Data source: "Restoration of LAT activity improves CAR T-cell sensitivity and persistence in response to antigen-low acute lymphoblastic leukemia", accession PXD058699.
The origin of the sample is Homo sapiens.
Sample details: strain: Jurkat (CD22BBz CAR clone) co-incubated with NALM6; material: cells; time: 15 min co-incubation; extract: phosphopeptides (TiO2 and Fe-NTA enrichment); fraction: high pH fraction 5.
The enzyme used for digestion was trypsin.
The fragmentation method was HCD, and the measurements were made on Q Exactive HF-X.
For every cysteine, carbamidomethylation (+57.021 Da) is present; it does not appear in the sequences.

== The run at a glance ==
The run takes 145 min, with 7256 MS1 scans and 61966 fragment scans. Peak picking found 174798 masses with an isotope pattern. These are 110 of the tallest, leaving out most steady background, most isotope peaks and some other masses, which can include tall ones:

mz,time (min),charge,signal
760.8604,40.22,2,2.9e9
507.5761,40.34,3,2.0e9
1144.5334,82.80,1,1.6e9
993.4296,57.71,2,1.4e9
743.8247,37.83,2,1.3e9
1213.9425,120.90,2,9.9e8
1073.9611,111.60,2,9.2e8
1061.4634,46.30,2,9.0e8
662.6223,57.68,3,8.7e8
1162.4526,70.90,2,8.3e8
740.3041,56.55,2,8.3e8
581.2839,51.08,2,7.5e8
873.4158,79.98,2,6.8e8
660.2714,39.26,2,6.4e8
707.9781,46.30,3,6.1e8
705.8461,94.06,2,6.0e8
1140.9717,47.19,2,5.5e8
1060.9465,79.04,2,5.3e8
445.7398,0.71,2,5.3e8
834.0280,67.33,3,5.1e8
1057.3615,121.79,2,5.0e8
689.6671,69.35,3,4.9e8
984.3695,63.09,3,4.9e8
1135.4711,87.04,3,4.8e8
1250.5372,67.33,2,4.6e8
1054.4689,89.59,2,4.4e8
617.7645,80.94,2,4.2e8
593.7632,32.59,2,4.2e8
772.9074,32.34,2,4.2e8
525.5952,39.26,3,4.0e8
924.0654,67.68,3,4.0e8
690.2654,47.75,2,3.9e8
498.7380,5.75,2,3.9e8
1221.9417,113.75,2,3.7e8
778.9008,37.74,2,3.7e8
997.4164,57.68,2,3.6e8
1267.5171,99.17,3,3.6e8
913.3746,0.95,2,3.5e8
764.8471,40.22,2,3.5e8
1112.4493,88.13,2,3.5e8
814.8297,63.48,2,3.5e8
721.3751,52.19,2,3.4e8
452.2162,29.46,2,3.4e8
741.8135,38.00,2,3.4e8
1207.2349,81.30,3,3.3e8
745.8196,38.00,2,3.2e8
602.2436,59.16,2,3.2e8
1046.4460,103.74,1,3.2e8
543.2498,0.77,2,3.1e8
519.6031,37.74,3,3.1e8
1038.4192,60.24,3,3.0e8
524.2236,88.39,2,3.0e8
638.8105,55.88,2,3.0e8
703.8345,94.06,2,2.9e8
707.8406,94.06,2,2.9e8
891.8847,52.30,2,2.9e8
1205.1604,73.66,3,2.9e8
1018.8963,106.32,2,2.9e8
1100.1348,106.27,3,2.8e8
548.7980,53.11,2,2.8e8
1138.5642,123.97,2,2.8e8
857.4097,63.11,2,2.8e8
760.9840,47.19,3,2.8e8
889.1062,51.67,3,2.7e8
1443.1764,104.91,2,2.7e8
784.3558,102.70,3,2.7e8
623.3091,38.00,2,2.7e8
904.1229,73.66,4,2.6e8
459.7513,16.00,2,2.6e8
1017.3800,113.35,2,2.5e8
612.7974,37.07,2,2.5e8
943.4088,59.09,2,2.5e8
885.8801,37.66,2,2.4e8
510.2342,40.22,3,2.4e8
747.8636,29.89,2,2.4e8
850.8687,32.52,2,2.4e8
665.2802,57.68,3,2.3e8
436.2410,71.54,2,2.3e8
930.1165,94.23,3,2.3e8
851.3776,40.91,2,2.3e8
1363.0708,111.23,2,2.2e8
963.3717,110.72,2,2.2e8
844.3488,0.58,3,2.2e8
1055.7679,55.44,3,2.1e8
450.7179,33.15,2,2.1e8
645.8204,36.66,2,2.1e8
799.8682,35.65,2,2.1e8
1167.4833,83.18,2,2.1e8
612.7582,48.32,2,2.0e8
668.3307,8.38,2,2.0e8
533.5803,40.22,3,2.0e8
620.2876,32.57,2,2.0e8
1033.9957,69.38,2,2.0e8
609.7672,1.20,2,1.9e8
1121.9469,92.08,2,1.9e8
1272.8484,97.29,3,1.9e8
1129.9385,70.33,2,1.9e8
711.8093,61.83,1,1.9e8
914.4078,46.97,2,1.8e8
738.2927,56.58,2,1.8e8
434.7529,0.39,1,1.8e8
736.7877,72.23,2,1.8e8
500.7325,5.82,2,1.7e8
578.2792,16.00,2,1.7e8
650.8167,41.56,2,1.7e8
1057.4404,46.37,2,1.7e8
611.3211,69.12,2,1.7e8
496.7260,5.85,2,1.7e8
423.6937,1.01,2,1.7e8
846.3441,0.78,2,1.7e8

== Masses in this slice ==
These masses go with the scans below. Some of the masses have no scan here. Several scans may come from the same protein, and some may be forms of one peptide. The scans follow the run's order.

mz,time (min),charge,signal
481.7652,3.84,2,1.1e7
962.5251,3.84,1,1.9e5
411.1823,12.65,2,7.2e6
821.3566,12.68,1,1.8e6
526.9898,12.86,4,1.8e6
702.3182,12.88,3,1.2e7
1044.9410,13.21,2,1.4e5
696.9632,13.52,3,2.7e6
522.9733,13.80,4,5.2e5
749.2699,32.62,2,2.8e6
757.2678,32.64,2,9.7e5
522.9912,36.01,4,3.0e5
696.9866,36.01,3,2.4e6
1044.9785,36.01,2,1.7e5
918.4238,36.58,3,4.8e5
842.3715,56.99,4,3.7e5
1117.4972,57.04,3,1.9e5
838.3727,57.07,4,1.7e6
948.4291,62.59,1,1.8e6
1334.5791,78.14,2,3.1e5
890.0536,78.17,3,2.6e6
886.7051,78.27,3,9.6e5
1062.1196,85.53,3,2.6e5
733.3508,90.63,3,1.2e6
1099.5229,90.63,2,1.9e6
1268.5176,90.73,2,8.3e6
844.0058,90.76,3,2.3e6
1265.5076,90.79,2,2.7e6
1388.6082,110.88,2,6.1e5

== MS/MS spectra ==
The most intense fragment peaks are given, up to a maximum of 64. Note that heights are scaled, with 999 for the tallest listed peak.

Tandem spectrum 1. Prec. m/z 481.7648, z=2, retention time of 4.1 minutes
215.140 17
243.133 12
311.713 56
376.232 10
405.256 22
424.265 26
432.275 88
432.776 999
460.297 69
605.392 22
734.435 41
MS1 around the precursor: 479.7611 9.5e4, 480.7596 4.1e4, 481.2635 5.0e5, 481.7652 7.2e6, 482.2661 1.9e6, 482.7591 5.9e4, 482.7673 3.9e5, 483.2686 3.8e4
Sequence: IER(+6)PIS(ph)R(+6)
Probability correct: 0.99
Marked peaks:
215.140 → a2
243.133 → b2
311.713 → y5-H3PO4++
376.232 → y6-H3PO4++
405.256 → b3
432.776 → p-H3PO4++
460.297 → y4-H3PO4

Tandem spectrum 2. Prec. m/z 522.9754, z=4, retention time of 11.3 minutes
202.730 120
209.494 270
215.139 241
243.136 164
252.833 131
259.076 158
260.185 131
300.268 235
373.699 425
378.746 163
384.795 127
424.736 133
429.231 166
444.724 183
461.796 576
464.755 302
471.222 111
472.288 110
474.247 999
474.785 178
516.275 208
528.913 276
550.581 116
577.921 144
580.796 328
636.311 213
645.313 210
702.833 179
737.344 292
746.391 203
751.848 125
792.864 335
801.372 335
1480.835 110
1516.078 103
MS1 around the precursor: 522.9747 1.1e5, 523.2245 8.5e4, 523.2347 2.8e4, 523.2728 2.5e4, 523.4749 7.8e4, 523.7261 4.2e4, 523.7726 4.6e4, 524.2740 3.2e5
Sequence: LEM(ox)QS(ph)DEECDRKPLSR
Probability correct: 0.99
Marked peaks:
215.139 → a2
243.136 → b2
252.833 → y6+++
378.746 → y6++
472.288 → y4
516.275 → y8++
580.796 → y9++
636.311 → y10-H2O++
645.313 → y10++
702.833 → y11++
737.344 → y12-H3PO4++
801.372 → y13-H3PO4++

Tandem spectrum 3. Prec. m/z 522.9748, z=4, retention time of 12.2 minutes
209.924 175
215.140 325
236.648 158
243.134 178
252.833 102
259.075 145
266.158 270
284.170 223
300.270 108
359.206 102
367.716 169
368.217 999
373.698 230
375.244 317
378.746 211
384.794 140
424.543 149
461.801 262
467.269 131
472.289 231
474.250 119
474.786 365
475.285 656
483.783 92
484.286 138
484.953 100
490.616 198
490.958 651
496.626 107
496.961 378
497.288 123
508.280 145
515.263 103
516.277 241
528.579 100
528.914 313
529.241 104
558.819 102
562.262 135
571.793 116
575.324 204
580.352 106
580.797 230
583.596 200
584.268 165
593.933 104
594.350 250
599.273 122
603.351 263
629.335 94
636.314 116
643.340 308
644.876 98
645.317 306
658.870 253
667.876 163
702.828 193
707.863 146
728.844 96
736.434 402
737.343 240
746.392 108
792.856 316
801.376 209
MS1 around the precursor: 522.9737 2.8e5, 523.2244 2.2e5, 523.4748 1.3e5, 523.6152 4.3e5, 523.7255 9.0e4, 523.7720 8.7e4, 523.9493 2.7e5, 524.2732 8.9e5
The same precursor as scan 2. The peaks in common include that scan's b2, y4, y6++, y6+++, y8++, y9++, y10++ and y11++.
Sequence: LEM(ox)QS(ph)DEECDRKPLSR
Probability correct: 0.99
Marked peaks:
215.140 → a2
236.648 → y4++
243.134 → b2
252.833 → y6+++
378.746 → y6++
472.289 → y4
497.288 → int DRKP
516.277 → y8++
571.793 → y9-H2O++
580.797 → y9++
636.314 → y10-H2O++
645.317 → y10++
702.828 → y11++
737.343 → y12-H3PO4++
801.376 → y13-H3PO4++

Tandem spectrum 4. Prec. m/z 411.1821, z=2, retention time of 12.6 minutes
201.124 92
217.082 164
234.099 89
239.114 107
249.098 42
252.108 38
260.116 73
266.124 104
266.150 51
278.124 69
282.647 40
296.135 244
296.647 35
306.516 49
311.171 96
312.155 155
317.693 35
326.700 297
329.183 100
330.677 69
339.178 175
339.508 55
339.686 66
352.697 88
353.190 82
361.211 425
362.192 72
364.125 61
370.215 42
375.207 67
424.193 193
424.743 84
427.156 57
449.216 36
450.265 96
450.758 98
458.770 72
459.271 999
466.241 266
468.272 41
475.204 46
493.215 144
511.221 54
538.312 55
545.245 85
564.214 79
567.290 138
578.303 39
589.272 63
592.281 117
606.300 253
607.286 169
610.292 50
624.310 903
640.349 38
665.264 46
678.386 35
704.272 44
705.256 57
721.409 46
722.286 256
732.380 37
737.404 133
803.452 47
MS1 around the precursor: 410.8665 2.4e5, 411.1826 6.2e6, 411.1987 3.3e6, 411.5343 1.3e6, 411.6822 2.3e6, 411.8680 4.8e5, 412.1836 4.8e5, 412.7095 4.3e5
Sequence: VGTHQS(ph)L
Probability correct: 0.99
Marked peaks:
201.124 → y2-H3PO4
278.124 → int GTH-H2O
296.135 → int GTH
296.647 → b6-H3PO4++
329.183 → y3-H3PO4
362.192 → p-H3PO4++
424.193 → int GTHQ
427.156 → y3
466.241 → y4-H3PO4
564.214 → y4
567.290 → y5-H3PO4
592.281 → b6-H3PO4
624.310 → y6-H3PO4
665.264 → y5
704.272 → y6-H2O
705.256 → y6-NH3
722.286 → y6

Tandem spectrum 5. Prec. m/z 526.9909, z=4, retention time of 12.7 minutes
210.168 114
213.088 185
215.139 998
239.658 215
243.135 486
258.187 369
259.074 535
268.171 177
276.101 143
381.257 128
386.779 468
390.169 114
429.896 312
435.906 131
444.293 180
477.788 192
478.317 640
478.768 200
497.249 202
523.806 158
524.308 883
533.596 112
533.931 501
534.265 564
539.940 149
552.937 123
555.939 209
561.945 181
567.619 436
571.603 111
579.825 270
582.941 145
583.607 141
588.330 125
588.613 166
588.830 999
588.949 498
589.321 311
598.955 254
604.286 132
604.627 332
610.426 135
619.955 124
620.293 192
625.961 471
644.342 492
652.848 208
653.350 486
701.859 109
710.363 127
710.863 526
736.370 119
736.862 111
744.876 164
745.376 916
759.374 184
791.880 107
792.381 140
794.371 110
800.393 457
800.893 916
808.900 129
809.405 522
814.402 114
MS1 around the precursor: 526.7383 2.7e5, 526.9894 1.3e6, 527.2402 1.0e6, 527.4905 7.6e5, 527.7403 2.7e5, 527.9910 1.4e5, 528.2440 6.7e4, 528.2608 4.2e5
Relative to scan 2, the neutral mass is about 16.06 Da heavier. Recurring here: that scan's b2. Shifted by that mass, divided by the ion's charge: scan 2's y6++ to 386.779, y6+++ to 258.187, y8++ to 524.308, y9++ to 588.830, y10++ to 653.350.
Sequence: LEM(ox)QS(ph)DEECDR(+6)K(+4)PLSR(+6)
Probability correct: 0.99
Marked peaks:
215.139 → a2
239.658 → y4++
243.135 → b2
258.187 → y6+++
268.171 → y2
276.101 → int M(ox)Q
381.257 → y3
386.779 → y6++
390.169 → b3
435.906 → y10+++
444.293 → y7++
524.308 → y8++
579.825 → y9-H2O++
588.830 → y9++
610.426 → y5
644.342 → y10-H2O++
653.350 → y10++
701.859 → y11-H2O++
710.863 → y11++
745.376 → y12-H3PO4++
794.371 → y12++
809.405 → y13-H3PO4++

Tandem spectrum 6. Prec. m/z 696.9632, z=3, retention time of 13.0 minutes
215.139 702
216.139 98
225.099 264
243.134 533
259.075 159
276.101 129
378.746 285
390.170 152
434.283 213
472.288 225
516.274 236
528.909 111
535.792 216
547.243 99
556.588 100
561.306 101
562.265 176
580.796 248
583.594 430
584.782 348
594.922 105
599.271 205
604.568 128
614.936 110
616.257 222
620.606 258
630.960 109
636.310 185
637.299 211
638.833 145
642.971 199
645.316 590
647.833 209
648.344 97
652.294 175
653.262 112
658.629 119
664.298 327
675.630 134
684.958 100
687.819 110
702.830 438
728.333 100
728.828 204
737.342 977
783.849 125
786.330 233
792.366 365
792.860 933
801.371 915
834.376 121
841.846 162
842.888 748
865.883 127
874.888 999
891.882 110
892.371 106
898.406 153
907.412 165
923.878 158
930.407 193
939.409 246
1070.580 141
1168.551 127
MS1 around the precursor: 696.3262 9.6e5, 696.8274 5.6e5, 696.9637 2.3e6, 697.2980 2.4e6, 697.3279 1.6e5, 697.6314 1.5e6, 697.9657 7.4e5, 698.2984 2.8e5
Same neutral mass as scan 3, at another charge. Shared peaks include that scan's b2, y4, y6++, y8++, y9++, y10++ and y11++.
Sequence: LEM(ox)QS(ph)DEECDRKPLSR
Probability correct: 0.99
Marked peaks:
215.139 → a2
243.134 → b2
276.101 → int M(ox)Q
378.746 → y6++
390.170 → b3
472.288 → y4
516.274 → y8++
580.796 → y9++
616.257 → y14+++
636.310 → y10-H2O++
645.316 → y10++
664.298 → p-H3PO4+++
675.630 → p-CH4SO+++
702.830 → y11++
737.342 → y12-H3PO4++
786.330 → y12++
801.371 → y13-H3PO4++
841.846 → y13-NH3++
874.888 → y14-H3PO4++
891.882 → y14-CH4SO++
923.878 → y14++
939.409 → y15-H3PO4++

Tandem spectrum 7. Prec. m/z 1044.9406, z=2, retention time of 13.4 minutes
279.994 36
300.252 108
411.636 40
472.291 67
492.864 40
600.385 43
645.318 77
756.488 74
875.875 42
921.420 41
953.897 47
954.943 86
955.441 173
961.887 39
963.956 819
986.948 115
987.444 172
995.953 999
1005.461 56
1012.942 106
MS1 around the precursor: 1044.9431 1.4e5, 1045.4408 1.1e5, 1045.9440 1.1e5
Sequence: LEM(ox)QS(ph)DEECDRKPLSR
Probability correct: 0.90
Marked peaks:
472.291 → y4
600.385 → y5
645.318 → y10++
756.488 → y6
995.953 → p-H3PO4++
1012.942 → p-CH4SO++

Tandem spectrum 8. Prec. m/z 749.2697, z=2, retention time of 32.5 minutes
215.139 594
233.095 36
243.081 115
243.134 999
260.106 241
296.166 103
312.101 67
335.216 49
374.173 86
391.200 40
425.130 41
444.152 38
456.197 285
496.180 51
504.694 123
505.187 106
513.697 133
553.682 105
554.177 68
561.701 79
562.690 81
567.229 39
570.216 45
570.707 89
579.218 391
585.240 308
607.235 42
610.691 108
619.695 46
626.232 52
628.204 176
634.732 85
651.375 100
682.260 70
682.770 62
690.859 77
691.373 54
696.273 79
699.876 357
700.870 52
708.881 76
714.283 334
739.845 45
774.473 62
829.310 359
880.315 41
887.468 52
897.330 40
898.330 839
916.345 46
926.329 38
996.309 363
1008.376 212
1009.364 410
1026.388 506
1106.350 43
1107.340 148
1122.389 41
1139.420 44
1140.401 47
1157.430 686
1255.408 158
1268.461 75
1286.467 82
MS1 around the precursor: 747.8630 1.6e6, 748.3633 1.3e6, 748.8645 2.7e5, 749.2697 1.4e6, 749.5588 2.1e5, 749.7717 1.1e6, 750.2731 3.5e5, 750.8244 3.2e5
Sequence: LEMQS(ph)DEECDR(+6)
Probability correct: 0.99
Marked peaks:
215.139 → a2
243.134 → b2
260.106 → int MQ
296.166 → y2
374.173 → b3
456.197 → y3
513.697 → y8-H3PO4++
553.682 → y8-H2O++
554.177 → y8-NH3++
562.690 → y8++
567.229 → y4-H2O
579.218 → y9-H3PO4++
585.240 → y4
619.695 → y9-NH3++
628.204 → y9++
696.273 → y5-H2O
714.283 → y5
829.310 → y6
898.330 → y7-H3PO4
996.309 → y7
1026.388 → y8-H3PO4
1106.350 → y8-H2O
1107.340 → y8-NH3
1157.430 → y9-H3PO4
1255.408 → y9
1286.467 → y10-H3PO4

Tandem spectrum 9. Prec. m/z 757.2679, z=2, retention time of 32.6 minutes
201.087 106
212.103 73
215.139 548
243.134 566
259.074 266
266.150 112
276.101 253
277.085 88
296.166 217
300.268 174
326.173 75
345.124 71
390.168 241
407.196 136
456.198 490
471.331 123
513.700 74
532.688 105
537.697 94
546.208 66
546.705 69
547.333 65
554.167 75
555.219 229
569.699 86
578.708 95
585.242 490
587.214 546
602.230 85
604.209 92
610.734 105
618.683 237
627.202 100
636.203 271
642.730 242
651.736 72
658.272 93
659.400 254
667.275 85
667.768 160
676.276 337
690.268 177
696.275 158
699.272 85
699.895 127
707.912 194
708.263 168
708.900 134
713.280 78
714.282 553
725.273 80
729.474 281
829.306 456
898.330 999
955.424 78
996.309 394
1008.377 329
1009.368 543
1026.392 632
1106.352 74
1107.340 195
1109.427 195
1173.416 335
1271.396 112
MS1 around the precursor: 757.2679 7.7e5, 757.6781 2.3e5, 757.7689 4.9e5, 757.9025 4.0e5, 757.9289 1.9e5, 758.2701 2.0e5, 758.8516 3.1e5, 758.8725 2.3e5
Against scan 8, this peptide measures about 16.00 Da heavier. The peaks in common include that scan's b2, y2, y3, y4, y5, y6 and y7. Moved by the same mass, divided by the ion's charge: scan 8's b3 to 390.168, y9 to 1271.396, y9++ to 636.203.
Sequence: LEM(ox)QS(ph)DEECDR(+6)
Probability correct: 0.99
Marked peaks:
215.139 → a2
243.134 → b2
259.074 → int EM(ox)-H2O
276.101 → int M(ox)Q
277.085 → int EM(ox)
296.166 → y2
326.173 → b3-CH4SO
390.168 → b3
456.198 → y3
513.700 → y8-H3PO4++
554.167 → y8-NH3++
585.242 → y4
587.214 → y9-H3PO4++
604.209 → y9-CH4SO++
627.202 → y9-H2O++
636.203 → y9++
651.736 → y10-H3PO4++
696.275 → y5-H2O
714.282 → y5
725.273 → p-CH4SO++
829.306 → y6
898.330 → y7-H3PO4
996.309 → y7
1026.392 → y8-H3PO4
1106.352 → y8-H2O
1107.340 → y8-NH3
1173.416 → y9-H3PO4
1271.396 → y9

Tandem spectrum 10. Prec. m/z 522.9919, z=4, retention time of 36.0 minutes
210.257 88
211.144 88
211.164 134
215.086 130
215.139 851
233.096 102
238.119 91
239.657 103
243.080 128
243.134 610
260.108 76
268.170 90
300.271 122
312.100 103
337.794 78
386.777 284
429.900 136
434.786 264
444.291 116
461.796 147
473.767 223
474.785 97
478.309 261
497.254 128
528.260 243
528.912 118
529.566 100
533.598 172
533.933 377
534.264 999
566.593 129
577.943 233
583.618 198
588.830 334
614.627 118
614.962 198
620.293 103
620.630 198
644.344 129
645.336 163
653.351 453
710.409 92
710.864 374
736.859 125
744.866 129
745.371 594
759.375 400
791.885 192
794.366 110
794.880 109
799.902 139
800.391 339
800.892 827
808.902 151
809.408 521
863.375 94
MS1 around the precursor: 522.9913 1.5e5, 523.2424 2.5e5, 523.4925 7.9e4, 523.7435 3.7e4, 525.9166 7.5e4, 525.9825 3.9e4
Against scan 5, the neutral mass is about 16.00 Da lighter. Recurring here: that scan's y2, y4++, y6++, y7++, y9++, y10++, y11++ and y12++.
Sequence: LEMQS(ph)DEECDR(+6)K(+4)PLSR(+6)
Probability correct: 0.99
Marked peaks:
215.139 → a2
239.657 → y4++
243.134 → b2
268.170 → y2
386.777 → y6++
444.291 → y7++
478.309 → y4
588.830 → y9++
644.344 → y10-H2O++
653.351 → y10++
710.864 → y11++
745.371 → y12-H3PO4++
794.366 → y12++
809.408 → y13-H3PO4++

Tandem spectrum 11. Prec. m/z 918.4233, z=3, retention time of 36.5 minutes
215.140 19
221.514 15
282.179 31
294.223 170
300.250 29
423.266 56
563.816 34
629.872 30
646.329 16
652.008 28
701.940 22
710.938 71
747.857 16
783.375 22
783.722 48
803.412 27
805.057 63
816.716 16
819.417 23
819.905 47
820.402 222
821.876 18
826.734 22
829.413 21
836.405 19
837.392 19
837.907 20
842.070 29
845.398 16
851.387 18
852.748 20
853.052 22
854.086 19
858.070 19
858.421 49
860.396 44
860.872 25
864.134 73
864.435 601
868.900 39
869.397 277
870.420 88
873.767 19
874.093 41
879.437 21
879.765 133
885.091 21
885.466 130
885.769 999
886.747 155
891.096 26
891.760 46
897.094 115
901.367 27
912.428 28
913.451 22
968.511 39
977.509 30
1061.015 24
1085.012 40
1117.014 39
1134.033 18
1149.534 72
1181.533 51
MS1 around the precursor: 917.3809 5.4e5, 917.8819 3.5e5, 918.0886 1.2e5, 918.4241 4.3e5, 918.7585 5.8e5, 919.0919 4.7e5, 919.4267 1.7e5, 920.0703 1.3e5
Against scan 5, the neutral mass is about 648.31 Da heavier. Shifted by that mass, divided by the ion's charge: that scan's y4++ to 563.816 (y9++ here), y6++ to 710.938 (y11++ here), y10++ to 977.509 (y15++ here).
Sequence: LEM(ox)QS(ph)DEECDR(+6)K(+4)PLSR(+6)EDEIR(+6)
Probability correct: 0.85
Lower-ranked matches: something else - 0.15
Marked peaks:
215.140 → a2
294.223 → y2
423.266 → y3
563.816 → y9++
629.872 → y10++
710.938 → y11++
885.769 → p-H3PO4+++
897.094 → p-CH4SO+++
912.428 → p-H2O+++
968.511 → y15-H2O++
977.509 → y15++
1117.014 → b18-H3PO4++
1181.533 → b19-H3PO4++

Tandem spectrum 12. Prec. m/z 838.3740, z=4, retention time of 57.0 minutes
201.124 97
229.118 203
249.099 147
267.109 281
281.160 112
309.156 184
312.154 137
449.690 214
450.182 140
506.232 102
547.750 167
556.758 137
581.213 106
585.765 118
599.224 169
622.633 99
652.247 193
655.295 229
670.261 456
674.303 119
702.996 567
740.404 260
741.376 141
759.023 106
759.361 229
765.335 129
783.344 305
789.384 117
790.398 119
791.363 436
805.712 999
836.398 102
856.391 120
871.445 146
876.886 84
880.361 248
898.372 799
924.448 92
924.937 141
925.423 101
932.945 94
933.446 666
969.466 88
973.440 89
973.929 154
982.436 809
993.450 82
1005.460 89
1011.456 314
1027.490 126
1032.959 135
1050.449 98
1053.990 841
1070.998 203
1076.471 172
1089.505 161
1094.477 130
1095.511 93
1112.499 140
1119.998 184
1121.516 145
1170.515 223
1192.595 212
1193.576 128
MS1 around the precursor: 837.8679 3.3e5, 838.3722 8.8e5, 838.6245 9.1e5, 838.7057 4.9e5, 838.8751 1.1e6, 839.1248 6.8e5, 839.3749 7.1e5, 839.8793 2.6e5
Sequence: EHSNMAIDLTSSTPNGQHAS(ph)PSHMTSTNSVK(+4)
Probability correct: 0.90
Marked peaks:
201.124 → int ID-CO
229.118 → int ID
249.099 → b2-H2O
267.109 → b2
449.690 → b8++
506.232 → b9++
547.750 → b10-H2O++
556.758 → b10++
581.213 → b5-H2O
599.224 → b5
652.247 → b6-H2O
655.295 → y18+++
670.261 → b6
740.404 → y7
765.335 → b7-H2O
783.344 → b7
871.445 → y8
876.886 → y16++
880.361 → b8-H2O
898.372 → b8
933.446 → y18-H3PO4++
973.929 → y18-NH3++
982.436 → y18++
993.450 → b9-H2O
1011.456 → b9
1027.490 → y20-H3PO4++
1032.959 → y19++
1070.998 → y21-H3PO4++
1076.471 → y20++
1112.499 → b10
1119.998 → y21++
1121.516 → y22-H3PO4++
1170.515 → y22++
1192.595 → y11

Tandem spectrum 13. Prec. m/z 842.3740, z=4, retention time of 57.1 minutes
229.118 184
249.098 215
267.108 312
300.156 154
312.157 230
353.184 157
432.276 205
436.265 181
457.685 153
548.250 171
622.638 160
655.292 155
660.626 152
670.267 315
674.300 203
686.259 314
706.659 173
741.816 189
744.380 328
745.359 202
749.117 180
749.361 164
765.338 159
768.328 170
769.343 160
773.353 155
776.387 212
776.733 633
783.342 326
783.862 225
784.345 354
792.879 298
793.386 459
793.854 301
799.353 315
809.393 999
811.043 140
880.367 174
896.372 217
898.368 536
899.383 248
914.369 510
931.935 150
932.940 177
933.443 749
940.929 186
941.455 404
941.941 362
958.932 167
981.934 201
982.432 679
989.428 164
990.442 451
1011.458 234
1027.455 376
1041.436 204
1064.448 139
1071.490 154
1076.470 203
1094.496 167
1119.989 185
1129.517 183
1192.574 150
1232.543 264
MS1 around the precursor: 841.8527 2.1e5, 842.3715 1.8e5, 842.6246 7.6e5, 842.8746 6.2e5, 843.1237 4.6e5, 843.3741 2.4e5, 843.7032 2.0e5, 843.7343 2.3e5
Against scan 12, this peptide measures about 16.00 Da heavier. Recurring here: scan 12's b2, y11, y18++, y18+++, y20++ and y21++. Moved by the same mass, divided by the ion's charge: that scan's b6 to 686.259, b7 to 799.353, b8 to 914.369, b8++ to 457.685, b9 to 1027.455.
Sequence: EHSNM(ox)AIDLTSSTPNGQHAS(ph)PSHMTSTNSVK(+4)
Probability correct: 0.75
Lower-ranked matches: something else - 0.25
Marked peaks:
249.098 → b2-H2O
267.108 → b2
300.156 → int AID
457.685 → b8++
655.292 → y18+++
686.259 → b6
741.816 → b14-H2O++
784.345 → y14++
799.353 → b7
914.369 → b8
933.443 → y18-H3PO4++
982.432 → y18++
1027.455 → b9
1076.470 → y20++
1119.989 → y21++
1192.574 → y11

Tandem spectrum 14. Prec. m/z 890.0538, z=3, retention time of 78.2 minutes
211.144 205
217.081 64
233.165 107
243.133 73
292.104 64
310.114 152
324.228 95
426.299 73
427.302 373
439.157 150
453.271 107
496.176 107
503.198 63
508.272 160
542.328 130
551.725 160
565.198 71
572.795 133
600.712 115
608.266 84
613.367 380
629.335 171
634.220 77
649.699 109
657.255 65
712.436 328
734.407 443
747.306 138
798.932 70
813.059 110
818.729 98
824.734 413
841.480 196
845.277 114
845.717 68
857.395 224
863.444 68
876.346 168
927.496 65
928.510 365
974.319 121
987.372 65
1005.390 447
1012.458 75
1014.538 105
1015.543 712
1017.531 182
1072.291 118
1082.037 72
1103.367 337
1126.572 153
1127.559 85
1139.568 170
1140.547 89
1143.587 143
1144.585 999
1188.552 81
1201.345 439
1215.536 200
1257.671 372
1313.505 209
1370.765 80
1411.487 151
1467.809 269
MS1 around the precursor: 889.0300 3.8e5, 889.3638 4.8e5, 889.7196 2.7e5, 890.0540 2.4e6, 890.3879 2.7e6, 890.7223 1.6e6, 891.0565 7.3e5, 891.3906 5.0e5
Sequence: GHDEGS(ph)S(ph)LEEPLIESSEVADNR(+6)K(+4)
Probability correct: 0.99
Marked peaks:
211.144 → int PL
217.081 → int ES
243.133 → int LE
292.104 → b3-H2O
310.114 → b3
324.228 → int PLI
427.302 → y3
439.157 → b4
453.271 → int EPLI
496.176 → b5
508.272 → y9++
542.328 → y4
565.198 → b6-H3PO4
572.795 → y10++
600.712 → b11-H3PO4++
613.367 → y5
629.335 → y11++
649.699 → b11++
657.255 → b12-H3PO4++
712.436 → y6
734.407 → y13++
798.932 → y14++
841.480 → y7
845.277 → b8-H3PO4
857.395 → p-H3PO4+++
863.444 → y15++
928.510 → y8
974.319 → b9-H3PO4
1015.543 → y9
1072.291 → b9
1103.367 → b10-H3PO4
1126.572 → y10-H2O
1127.559 → y10-NH3
1144.585 → y10
1188.552 → y21-H3PO4++
1201.345 → b10
1257.671 → y11
1313.505 → b12-H3PO4
1370.765 → y12
1411.487 → b12
1467.809 → y13

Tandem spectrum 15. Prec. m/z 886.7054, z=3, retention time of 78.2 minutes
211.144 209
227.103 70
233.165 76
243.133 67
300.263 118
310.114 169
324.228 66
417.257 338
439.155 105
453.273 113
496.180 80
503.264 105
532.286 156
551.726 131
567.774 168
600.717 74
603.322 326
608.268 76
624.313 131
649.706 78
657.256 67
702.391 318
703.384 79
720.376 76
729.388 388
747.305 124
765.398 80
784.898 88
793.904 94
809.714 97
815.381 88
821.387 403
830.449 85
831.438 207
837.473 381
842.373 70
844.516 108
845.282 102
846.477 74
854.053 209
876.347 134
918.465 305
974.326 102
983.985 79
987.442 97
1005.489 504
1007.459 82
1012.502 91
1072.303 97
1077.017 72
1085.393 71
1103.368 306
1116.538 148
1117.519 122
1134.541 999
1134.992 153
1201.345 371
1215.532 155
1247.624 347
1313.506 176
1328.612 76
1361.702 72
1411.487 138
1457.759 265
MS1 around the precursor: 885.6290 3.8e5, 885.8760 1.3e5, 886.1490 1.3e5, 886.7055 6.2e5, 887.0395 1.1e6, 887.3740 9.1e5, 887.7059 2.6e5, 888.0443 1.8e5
Against scan 14, the neutral mass is about 10.05 Da lighter. The peaks in common include scan 14's b3, b4, b5, b9, b10, b11++ and b12. Shifted by that mass: that scan's y3 to 417.257, y4 to 532.286, y5 to 603.322, y6 to 702.391, y7 to 831.438.
Sequence: GHDEGS(ph)S(ph)LEEPLIESSEVADNRK
Probability correct: 0.99
Marked peaks:
211.144 → int PL
227.103 → int EP
243.133 → int LE
310.114 → b3
324.228 → int PLI
417.257 → y3
439.155 → b4
453.273 → int EPLI
496.180 → b5
532.286 → y4
567.774 → y10++
600.717 → b11-H3PO4++
603.322 → y5
624.313 → y11++
649.706 → b11++
657.256 → b12-H3PO4++
702.391 → y6
720.376 → y13-H2O++
729.388 → y13++
784.898 → y14-H2O++
793.904 → y14++
831.438 → y7
845.282 → b8-H3PO4
854.053 → p-H3PO4+++
918.465 → y8
974.326 → b9-H3PO4
1005.489 → y9
1072.303 → b9
1103.368 → b10-H3PO4
1116.538 → y10-H2O
1117.519 → y10-NH3
1134.541 → y10
1201.345 → b10
1247.624 → y11
1313.506 → b12-H3PO4
1411.487 → b12
1457.759 → y13

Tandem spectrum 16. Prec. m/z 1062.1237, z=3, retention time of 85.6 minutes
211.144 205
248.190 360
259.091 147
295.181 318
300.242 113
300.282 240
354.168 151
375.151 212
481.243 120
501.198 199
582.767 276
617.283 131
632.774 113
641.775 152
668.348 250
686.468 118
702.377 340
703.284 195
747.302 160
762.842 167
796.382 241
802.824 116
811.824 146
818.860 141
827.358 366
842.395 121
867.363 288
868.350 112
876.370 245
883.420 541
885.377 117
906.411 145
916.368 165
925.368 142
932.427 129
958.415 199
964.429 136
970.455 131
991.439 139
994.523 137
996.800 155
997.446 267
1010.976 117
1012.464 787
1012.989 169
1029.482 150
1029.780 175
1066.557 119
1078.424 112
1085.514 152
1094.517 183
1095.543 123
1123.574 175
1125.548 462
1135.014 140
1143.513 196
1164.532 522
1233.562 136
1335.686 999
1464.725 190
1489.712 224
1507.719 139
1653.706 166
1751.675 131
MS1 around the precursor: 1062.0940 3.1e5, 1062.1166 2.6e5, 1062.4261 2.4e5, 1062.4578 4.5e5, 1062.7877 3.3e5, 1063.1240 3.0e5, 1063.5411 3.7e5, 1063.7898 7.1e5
Sequence: EDEIR(+6)GHDEGS(ph)S(ph)LEEPLIESSEVADNR(+6)
Probability correct: 0.90
Marked peaks:
295.181 → y2
481.243 → y4
668.348 → y12++
747.302 → b13-H3PO4++
796.382 → y7
811.824 → b14-H3PO4++
883.420 → y8
1012.464 → y9
1078.424 → b18-NH3++
1125.548 → y10
1335.686 → y12
1464.725 → y13
1751.675 → b15-H3PO4

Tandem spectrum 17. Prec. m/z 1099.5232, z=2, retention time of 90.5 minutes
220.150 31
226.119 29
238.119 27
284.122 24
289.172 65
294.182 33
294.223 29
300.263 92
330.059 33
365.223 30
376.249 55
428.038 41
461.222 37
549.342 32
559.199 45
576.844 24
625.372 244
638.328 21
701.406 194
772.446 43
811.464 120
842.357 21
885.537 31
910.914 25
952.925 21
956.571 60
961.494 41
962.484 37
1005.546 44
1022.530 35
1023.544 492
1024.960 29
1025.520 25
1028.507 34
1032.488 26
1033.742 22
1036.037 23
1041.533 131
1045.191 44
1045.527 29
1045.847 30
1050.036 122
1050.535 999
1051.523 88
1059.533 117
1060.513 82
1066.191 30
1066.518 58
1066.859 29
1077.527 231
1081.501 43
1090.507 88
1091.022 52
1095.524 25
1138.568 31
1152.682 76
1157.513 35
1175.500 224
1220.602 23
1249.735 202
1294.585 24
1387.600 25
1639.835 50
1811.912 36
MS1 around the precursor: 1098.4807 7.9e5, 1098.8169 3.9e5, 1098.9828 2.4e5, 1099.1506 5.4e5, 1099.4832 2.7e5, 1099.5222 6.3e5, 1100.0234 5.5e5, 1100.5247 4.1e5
Sequence: R(+6)GS(ph)GDTSSLIDPDTSLSELR(+6)
Probability correct: 0.90
Marked peaks:
220.150 → b2
289.172 → b3-H3PO4
294.223 → y2
461.222 → b5-H3PO4
559.199 → b5
811.464 → y7
952.925 → b18++
1005.546 → y9-H2O
1023.544 → y9
1050.535 → p-H3PO4++
1077.527 → b11-H3PO4
1090.507 → p-H2O++
1091.022 → p-NH3++
1138.568 → y10
1157.513 → b11-H2O
1175.500 → b11
1387.600 → b13
1639.835 → y15
1811.912 → y17

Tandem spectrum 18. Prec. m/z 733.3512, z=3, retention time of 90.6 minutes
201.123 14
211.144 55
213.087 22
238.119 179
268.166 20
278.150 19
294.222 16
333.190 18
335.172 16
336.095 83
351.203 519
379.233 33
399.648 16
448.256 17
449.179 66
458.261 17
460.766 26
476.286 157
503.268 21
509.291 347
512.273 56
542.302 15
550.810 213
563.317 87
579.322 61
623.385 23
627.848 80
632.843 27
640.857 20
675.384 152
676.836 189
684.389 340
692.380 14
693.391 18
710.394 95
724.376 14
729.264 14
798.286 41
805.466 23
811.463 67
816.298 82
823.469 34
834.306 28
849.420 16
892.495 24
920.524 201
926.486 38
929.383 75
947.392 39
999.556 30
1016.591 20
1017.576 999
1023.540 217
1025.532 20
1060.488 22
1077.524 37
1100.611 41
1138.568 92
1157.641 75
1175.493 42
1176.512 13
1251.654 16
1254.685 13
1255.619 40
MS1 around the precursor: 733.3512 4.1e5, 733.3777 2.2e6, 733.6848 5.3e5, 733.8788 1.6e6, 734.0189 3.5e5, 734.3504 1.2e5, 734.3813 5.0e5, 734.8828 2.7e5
Sequence: R(+6)GS(ph)GDTSSLIDPDTSLSELR(+6)
Probability correct: 0.45
Lower-ranked matches: R(+6)GSGDT(ph)SSLIDPDTSLSELR(+6) - 0.30; R(+6)GSGDTS(ph)SLIDPDTSLSELR(+6) - 0.15
The fragments leave the site open.
Marked peaks, taking the likeliest candidate:
294.222 → y2
503.268 → y9-H2O++
512.273 → y9++
623.385 → y5
693.391 → y6-NH3
729.264 → b7-H2O
811.463 → y7
816.298 → b8-H2O
834.306 → b8
849.420 → b9-H3PO4
926.486 → y8
929.383 → b9-H2O
947.392 → b9
1023.540 → y9
1060.488 → b10
1077.524 → b11-H3PO4
1138.568 → y10
1175.493 → b11
1251.654 → y11

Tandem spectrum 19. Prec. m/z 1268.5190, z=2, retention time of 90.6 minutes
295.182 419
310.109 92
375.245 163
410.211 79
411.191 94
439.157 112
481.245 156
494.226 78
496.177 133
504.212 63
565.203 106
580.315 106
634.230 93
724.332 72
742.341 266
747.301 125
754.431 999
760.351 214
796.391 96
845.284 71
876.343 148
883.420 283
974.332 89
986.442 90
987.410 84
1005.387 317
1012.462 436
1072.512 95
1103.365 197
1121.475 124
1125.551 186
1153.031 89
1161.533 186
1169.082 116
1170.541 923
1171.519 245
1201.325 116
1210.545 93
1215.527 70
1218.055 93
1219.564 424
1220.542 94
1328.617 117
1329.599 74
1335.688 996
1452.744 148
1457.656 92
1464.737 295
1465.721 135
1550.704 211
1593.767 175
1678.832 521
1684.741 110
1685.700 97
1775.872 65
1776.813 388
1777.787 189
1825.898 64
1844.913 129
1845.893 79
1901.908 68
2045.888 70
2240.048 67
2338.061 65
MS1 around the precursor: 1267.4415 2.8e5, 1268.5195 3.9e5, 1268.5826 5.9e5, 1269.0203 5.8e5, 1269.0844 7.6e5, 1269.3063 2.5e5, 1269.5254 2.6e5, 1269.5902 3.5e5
Compared with scan 16, this peptide measures about 648.33 Da lighter. Shared peaks include scan 16's y2, y4, y7, y8, y9, y10, y12 and y13.
Sequence: GHDEGS(ph)S(ph)LEEPLIESSEVADNR(+6)
Probability correct: 0.99
Marked peaks:
295.182 → y2
410.211 → y3
439.157 → b4
481.245 → y4
496.177 → b5
565.203 → b6-H3PO4
580.315 → y5
796.391 → y7
845.284 → b8-H3PO4
883.420 → y8
974.332 → b9-H3PO4
1012.462 → y9
1103.365 → b10-H3PO4
1125.551 → y10
1335.688 → y12
1464.737 → y13
1593.767 → y14
1775.872 → y16-H3PO4

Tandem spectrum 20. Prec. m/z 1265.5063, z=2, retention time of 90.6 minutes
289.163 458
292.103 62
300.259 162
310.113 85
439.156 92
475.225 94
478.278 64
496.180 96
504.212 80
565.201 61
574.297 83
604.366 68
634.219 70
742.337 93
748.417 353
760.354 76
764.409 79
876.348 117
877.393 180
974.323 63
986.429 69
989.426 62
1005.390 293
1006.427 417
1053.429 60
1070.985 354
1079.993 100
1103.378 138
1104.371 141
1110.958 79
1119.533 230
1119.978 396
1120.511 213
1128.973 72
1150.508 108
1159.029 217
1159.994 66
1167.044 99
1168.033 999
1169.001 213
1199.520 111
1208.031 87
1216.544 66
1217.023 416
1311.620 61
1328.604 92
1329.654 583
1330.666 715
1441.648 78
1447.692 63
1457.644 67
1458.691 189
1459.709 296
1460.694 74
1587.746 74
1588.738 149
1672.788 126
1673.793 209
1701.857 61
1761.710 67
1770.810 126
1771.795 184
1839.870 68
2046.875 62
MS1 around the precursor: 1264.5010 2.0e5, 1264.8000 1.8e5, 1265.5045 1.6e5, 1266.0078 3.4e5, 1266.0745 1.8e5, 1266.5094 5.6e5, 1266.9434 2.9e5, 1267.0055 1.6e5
Compared with scan 19, this peptide measures about 6.03 Da lighter. Recurring here: that scan's b4 and b5. Moved by the same mass: that scan's y2 to 289.163, y4 to 475.225, y5 to 574.297, y8 to 877.393, y9 to 1006.427.
Sequence: GHDEGS(ph)S(ph)LEEPLIESSEVADNR
Probability correct: 0.99
Marked peaks:
289.163 → y2
292.103 → b3-H2O
310.113 → b3
439.156 → b4
475.225 → y4
496.180 → b5
565.201 → b6-H3PO4
574.297 → y5
877.393 → y8
974.323 → b9-H3PO4
989.426 → y9-NH3
1006.427 → y9
1103.378 → b10-H3PO4
1104.371 → b10-H3PO4 isotope
1110.958 → y19++
1119.533 → y10
1329.654 → y12
1330.666 → y12 isotope
1458.691 → y13
1587.746 → y14

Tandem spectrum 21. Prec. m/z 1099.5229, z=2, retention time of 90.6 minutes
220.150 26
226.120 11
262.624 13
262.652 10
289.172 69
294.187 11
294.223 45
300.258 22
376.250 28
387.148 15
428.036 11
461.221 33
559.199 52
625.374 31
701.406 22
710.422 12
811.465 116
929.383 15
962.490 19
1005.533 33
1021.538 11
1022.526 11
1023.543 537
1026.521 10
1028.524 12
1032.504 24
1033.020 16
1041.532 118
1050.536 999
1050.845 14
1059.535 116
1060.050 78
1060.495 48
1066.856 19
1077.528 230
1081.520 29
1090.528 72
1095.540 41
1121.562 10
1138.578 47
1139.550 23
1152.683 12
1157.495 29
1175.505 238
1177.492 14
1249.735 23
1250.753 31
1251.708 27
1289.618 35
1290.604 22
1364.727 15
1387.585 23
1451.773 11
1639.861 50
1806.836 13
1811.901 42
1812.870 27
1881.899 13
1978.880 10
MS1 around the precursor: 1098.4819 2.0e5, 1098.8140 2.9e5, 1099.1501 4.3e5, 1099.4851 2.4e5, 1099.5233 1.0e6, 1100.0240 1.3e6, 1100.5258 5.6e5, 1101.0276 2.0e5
Same precursor as scan 17 and at about the same time. Shared peaks include that scan's b11, b13, y2, y7, y9, y10, y15 and y17.
Sequence: R(+6)GS(ph)GDTSSLIDPDTSLSELR(+6)
Probability correct: 0.99
Marked peaks:
220.150 → b2
289.172 → b3-H3PO4
294.223 → y2
387.148 → b3
461.221 → b5-H3PO4
559.199 → b5
710.422 → y6
811.465 → y7
929.383 → b9-H2O
962.490 → b10-H3PO4
1005.533 → y9-H2O
1023.543 → y9
1050.536 → p-H3PO4++
1060.495 → b10
1077.528 → b11-H3PO4
1090.528 → p-H2O++
1121.562 → y10-NH3
1138.578 → y10
1157.495 → b11-H2O
1175.505 → b11
1289.618 → b13-H3PO4
1364.727 → y12
1387.585 → b13
1451.773 → y13
1639.861 → y15
1806.836 → b18-H3PO4
1811.901 → y17
1978.880 → y18

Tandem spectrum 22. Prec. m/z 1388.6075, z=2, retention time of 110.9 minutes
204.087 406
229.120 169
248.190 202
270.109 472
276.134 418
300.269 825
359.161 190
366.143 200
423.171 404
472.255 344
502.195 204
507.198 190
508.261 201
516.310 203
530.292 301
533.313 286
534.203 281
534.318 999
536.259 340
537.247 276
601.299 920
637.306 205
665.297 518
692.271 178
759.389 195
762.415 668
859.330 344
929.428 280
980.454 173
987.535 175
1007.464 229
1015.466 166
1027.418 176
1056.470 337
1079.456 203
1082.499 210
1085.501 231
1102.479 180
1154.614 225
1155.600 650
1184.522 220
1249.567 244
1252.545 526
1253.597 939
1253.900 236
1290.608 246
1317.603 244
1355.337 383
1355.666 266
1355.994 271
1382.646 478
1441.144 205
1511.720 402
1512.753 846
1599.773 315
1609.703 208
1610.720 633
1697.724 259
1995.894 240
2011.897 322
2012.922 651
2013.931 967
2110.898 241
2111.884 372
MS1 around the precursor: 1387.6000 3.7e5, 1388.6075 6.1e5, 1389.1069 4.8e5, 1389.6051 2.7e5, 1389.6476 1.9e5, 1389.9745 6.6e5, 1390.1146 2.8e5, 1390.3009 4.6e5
Sequence: GAFM(ox)LEPEGMSPMEPAGVS(ph)PMPGTQK(+4)
Probability correct: 0.99
Marked peaks:
276.134 → b3
423.171 → b4
472.255 → b5-CH4SO
502.195 → int PEGMS
508.261 → a5
516.310 → y5-H2O
534.318 → y5
536.259 → b5
601.299 → b6-CH4SO
637.306 → a6
665.297 → b6
762.415 → y7
929.428 → y8
987.535 → y10-H3PO4
1007.464 → y20-H3PO4++
1056.470 → y20++
1079.456 → b10
1085.501 → y10
1155.600 → y12-H3PO4
1253.597 → y12
1382.646 → y13
1512.753 → y15-H3PO4
1599.773 → y16-H3PO4
1610.720 → y15
2013.931 → y20-H3PO4
2111.884 → b20

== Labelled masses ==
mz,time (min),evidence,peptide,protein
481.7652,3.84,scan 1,IER(+6)PIS(ph)R(+6),IKZF2
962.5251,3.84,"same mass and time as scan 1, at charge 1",IER(+6)PIS(ph)R(+6),IKZF2
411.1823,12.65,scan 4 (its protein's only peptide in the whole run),VGTHQS(ph)L,BTN2A1 (or a close relative) (rests on one peptide)
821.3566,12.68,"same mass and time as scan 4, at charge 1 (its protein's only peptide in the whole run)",VGTHQS(ph)L,BTN2A1 (or a close relative) (rests on one peptide)
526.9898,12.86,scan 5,LEM(ox)QS(ph)DEECDR(+6)K(+4)PLSR(+6),IKZF2
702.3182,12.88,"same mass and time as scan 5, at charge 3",LEM(ox)QS(ph)DEECDR(+6)K(+4)PLSR(+6),IKZF2
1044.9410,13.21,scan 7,LEM(ox)QS(ph)DEECDRKPLSR,IKZF2
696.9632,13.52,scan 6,LEM(ox)QS(ph)DEECDRKPLSR,IKZF2
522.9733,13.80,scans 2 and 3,LEM(ox)QS(ph)DEECDRKPLSR,IKZF2
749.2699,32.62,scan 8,LEMQS(ph)DEECDR(+6),IKZF2
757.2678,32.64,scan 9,LEM(ox)QS(ph)DEECDR(+6),IKZF2
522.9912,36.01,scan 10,LEMQS(ph)DEECDR(+6)K(+4)PLSR(+6),IKZF2
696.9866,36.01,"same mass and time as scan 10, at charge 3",LEMQS(ph)DEECDR(+6)K(+4)PLSR(+6),IKZF2
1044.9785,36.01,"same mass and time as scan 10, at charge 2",LEMQS(ph)DEECDR(+6)K(+4)PLSR(+6),IKZF2
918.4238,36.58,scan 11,LEM(ox)QS(ph)DEECDR(+6)K(+4)PLSR(+6)EDEIR(+6),IKZF2
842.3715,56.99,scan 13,EHSNM(ox)AIDLTSSTPNGQHAS(ph)PSHMTSTNSVK(+4) (uncertain),"IKZF2, if the peptide is right"
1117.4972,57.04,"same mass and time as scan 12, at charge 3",EHSNMAIDLTSSTPNGQHAS(ph)PSHMTSTNSVK(+4),IKZF2
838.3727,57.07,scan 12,EHSNMAIDLTSSTPNGQHAS(ph)PSHMTSTNSVK(+4),IKZF2
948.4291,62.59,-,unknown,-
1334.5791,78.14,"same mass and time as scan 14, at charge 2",GHDEGS(ph)S(ph)LEEPLIESSEVADNR(+6)K(+4),IKZF2
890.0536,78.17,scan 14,GHDEGS(ph)S(ph)LEEPLIESSEVADNR(+6)K(+4),IKZF2
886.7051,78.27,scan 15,GHDEGS(ph)S(ph)LEEPLIESSEVADNRK,IKZF2
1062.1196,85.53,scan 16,EDEIR(+6)GHDEGS(ph)S(ph)LEEPLIESSEVADNR(+6),IKZF2
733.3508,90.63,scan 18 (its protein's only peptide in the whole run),R(+6)GS(ph)GDTSSLIDPDTSLSELR(+6) (site uncertain),LRRFIP2 (rests on one peptide)
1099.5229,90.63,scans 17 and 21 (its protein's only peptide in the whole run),R(+6)GS(ph)GDTSSLIDPDTSLSELR(+6),LRRFIP2 (rests on one peptide)
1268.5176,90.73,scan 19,GHDEGS(ph)S(ph)LEEPLIESSEVADNR(+6),IKZF2
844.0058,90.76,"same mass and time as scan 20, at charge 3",GHDEGS(ph)S(ph)LEEPLIESSEVADNR,IKZF2
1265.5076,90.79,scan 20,GHDEGS(ph)S(ph)LEEPLIESSEVADNR,IKZF2
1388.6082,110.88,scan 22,GAFM(ox)LEPEGMSPMEPAGVS(ph)PMPGTQK(+4),NCAPH2

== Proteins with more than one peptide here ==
- Scans 1, 2, 3, 5, 6, 7, 8, 9, 10, 11, 12, 14, 15, 16, 19 and 20: 8 peptides of Zinc finger protein Helios (IKZF2, Q9UKS7). These scans cover residues 21-95 and 364-370 of its 526 residues. Scan 13 may belong here too.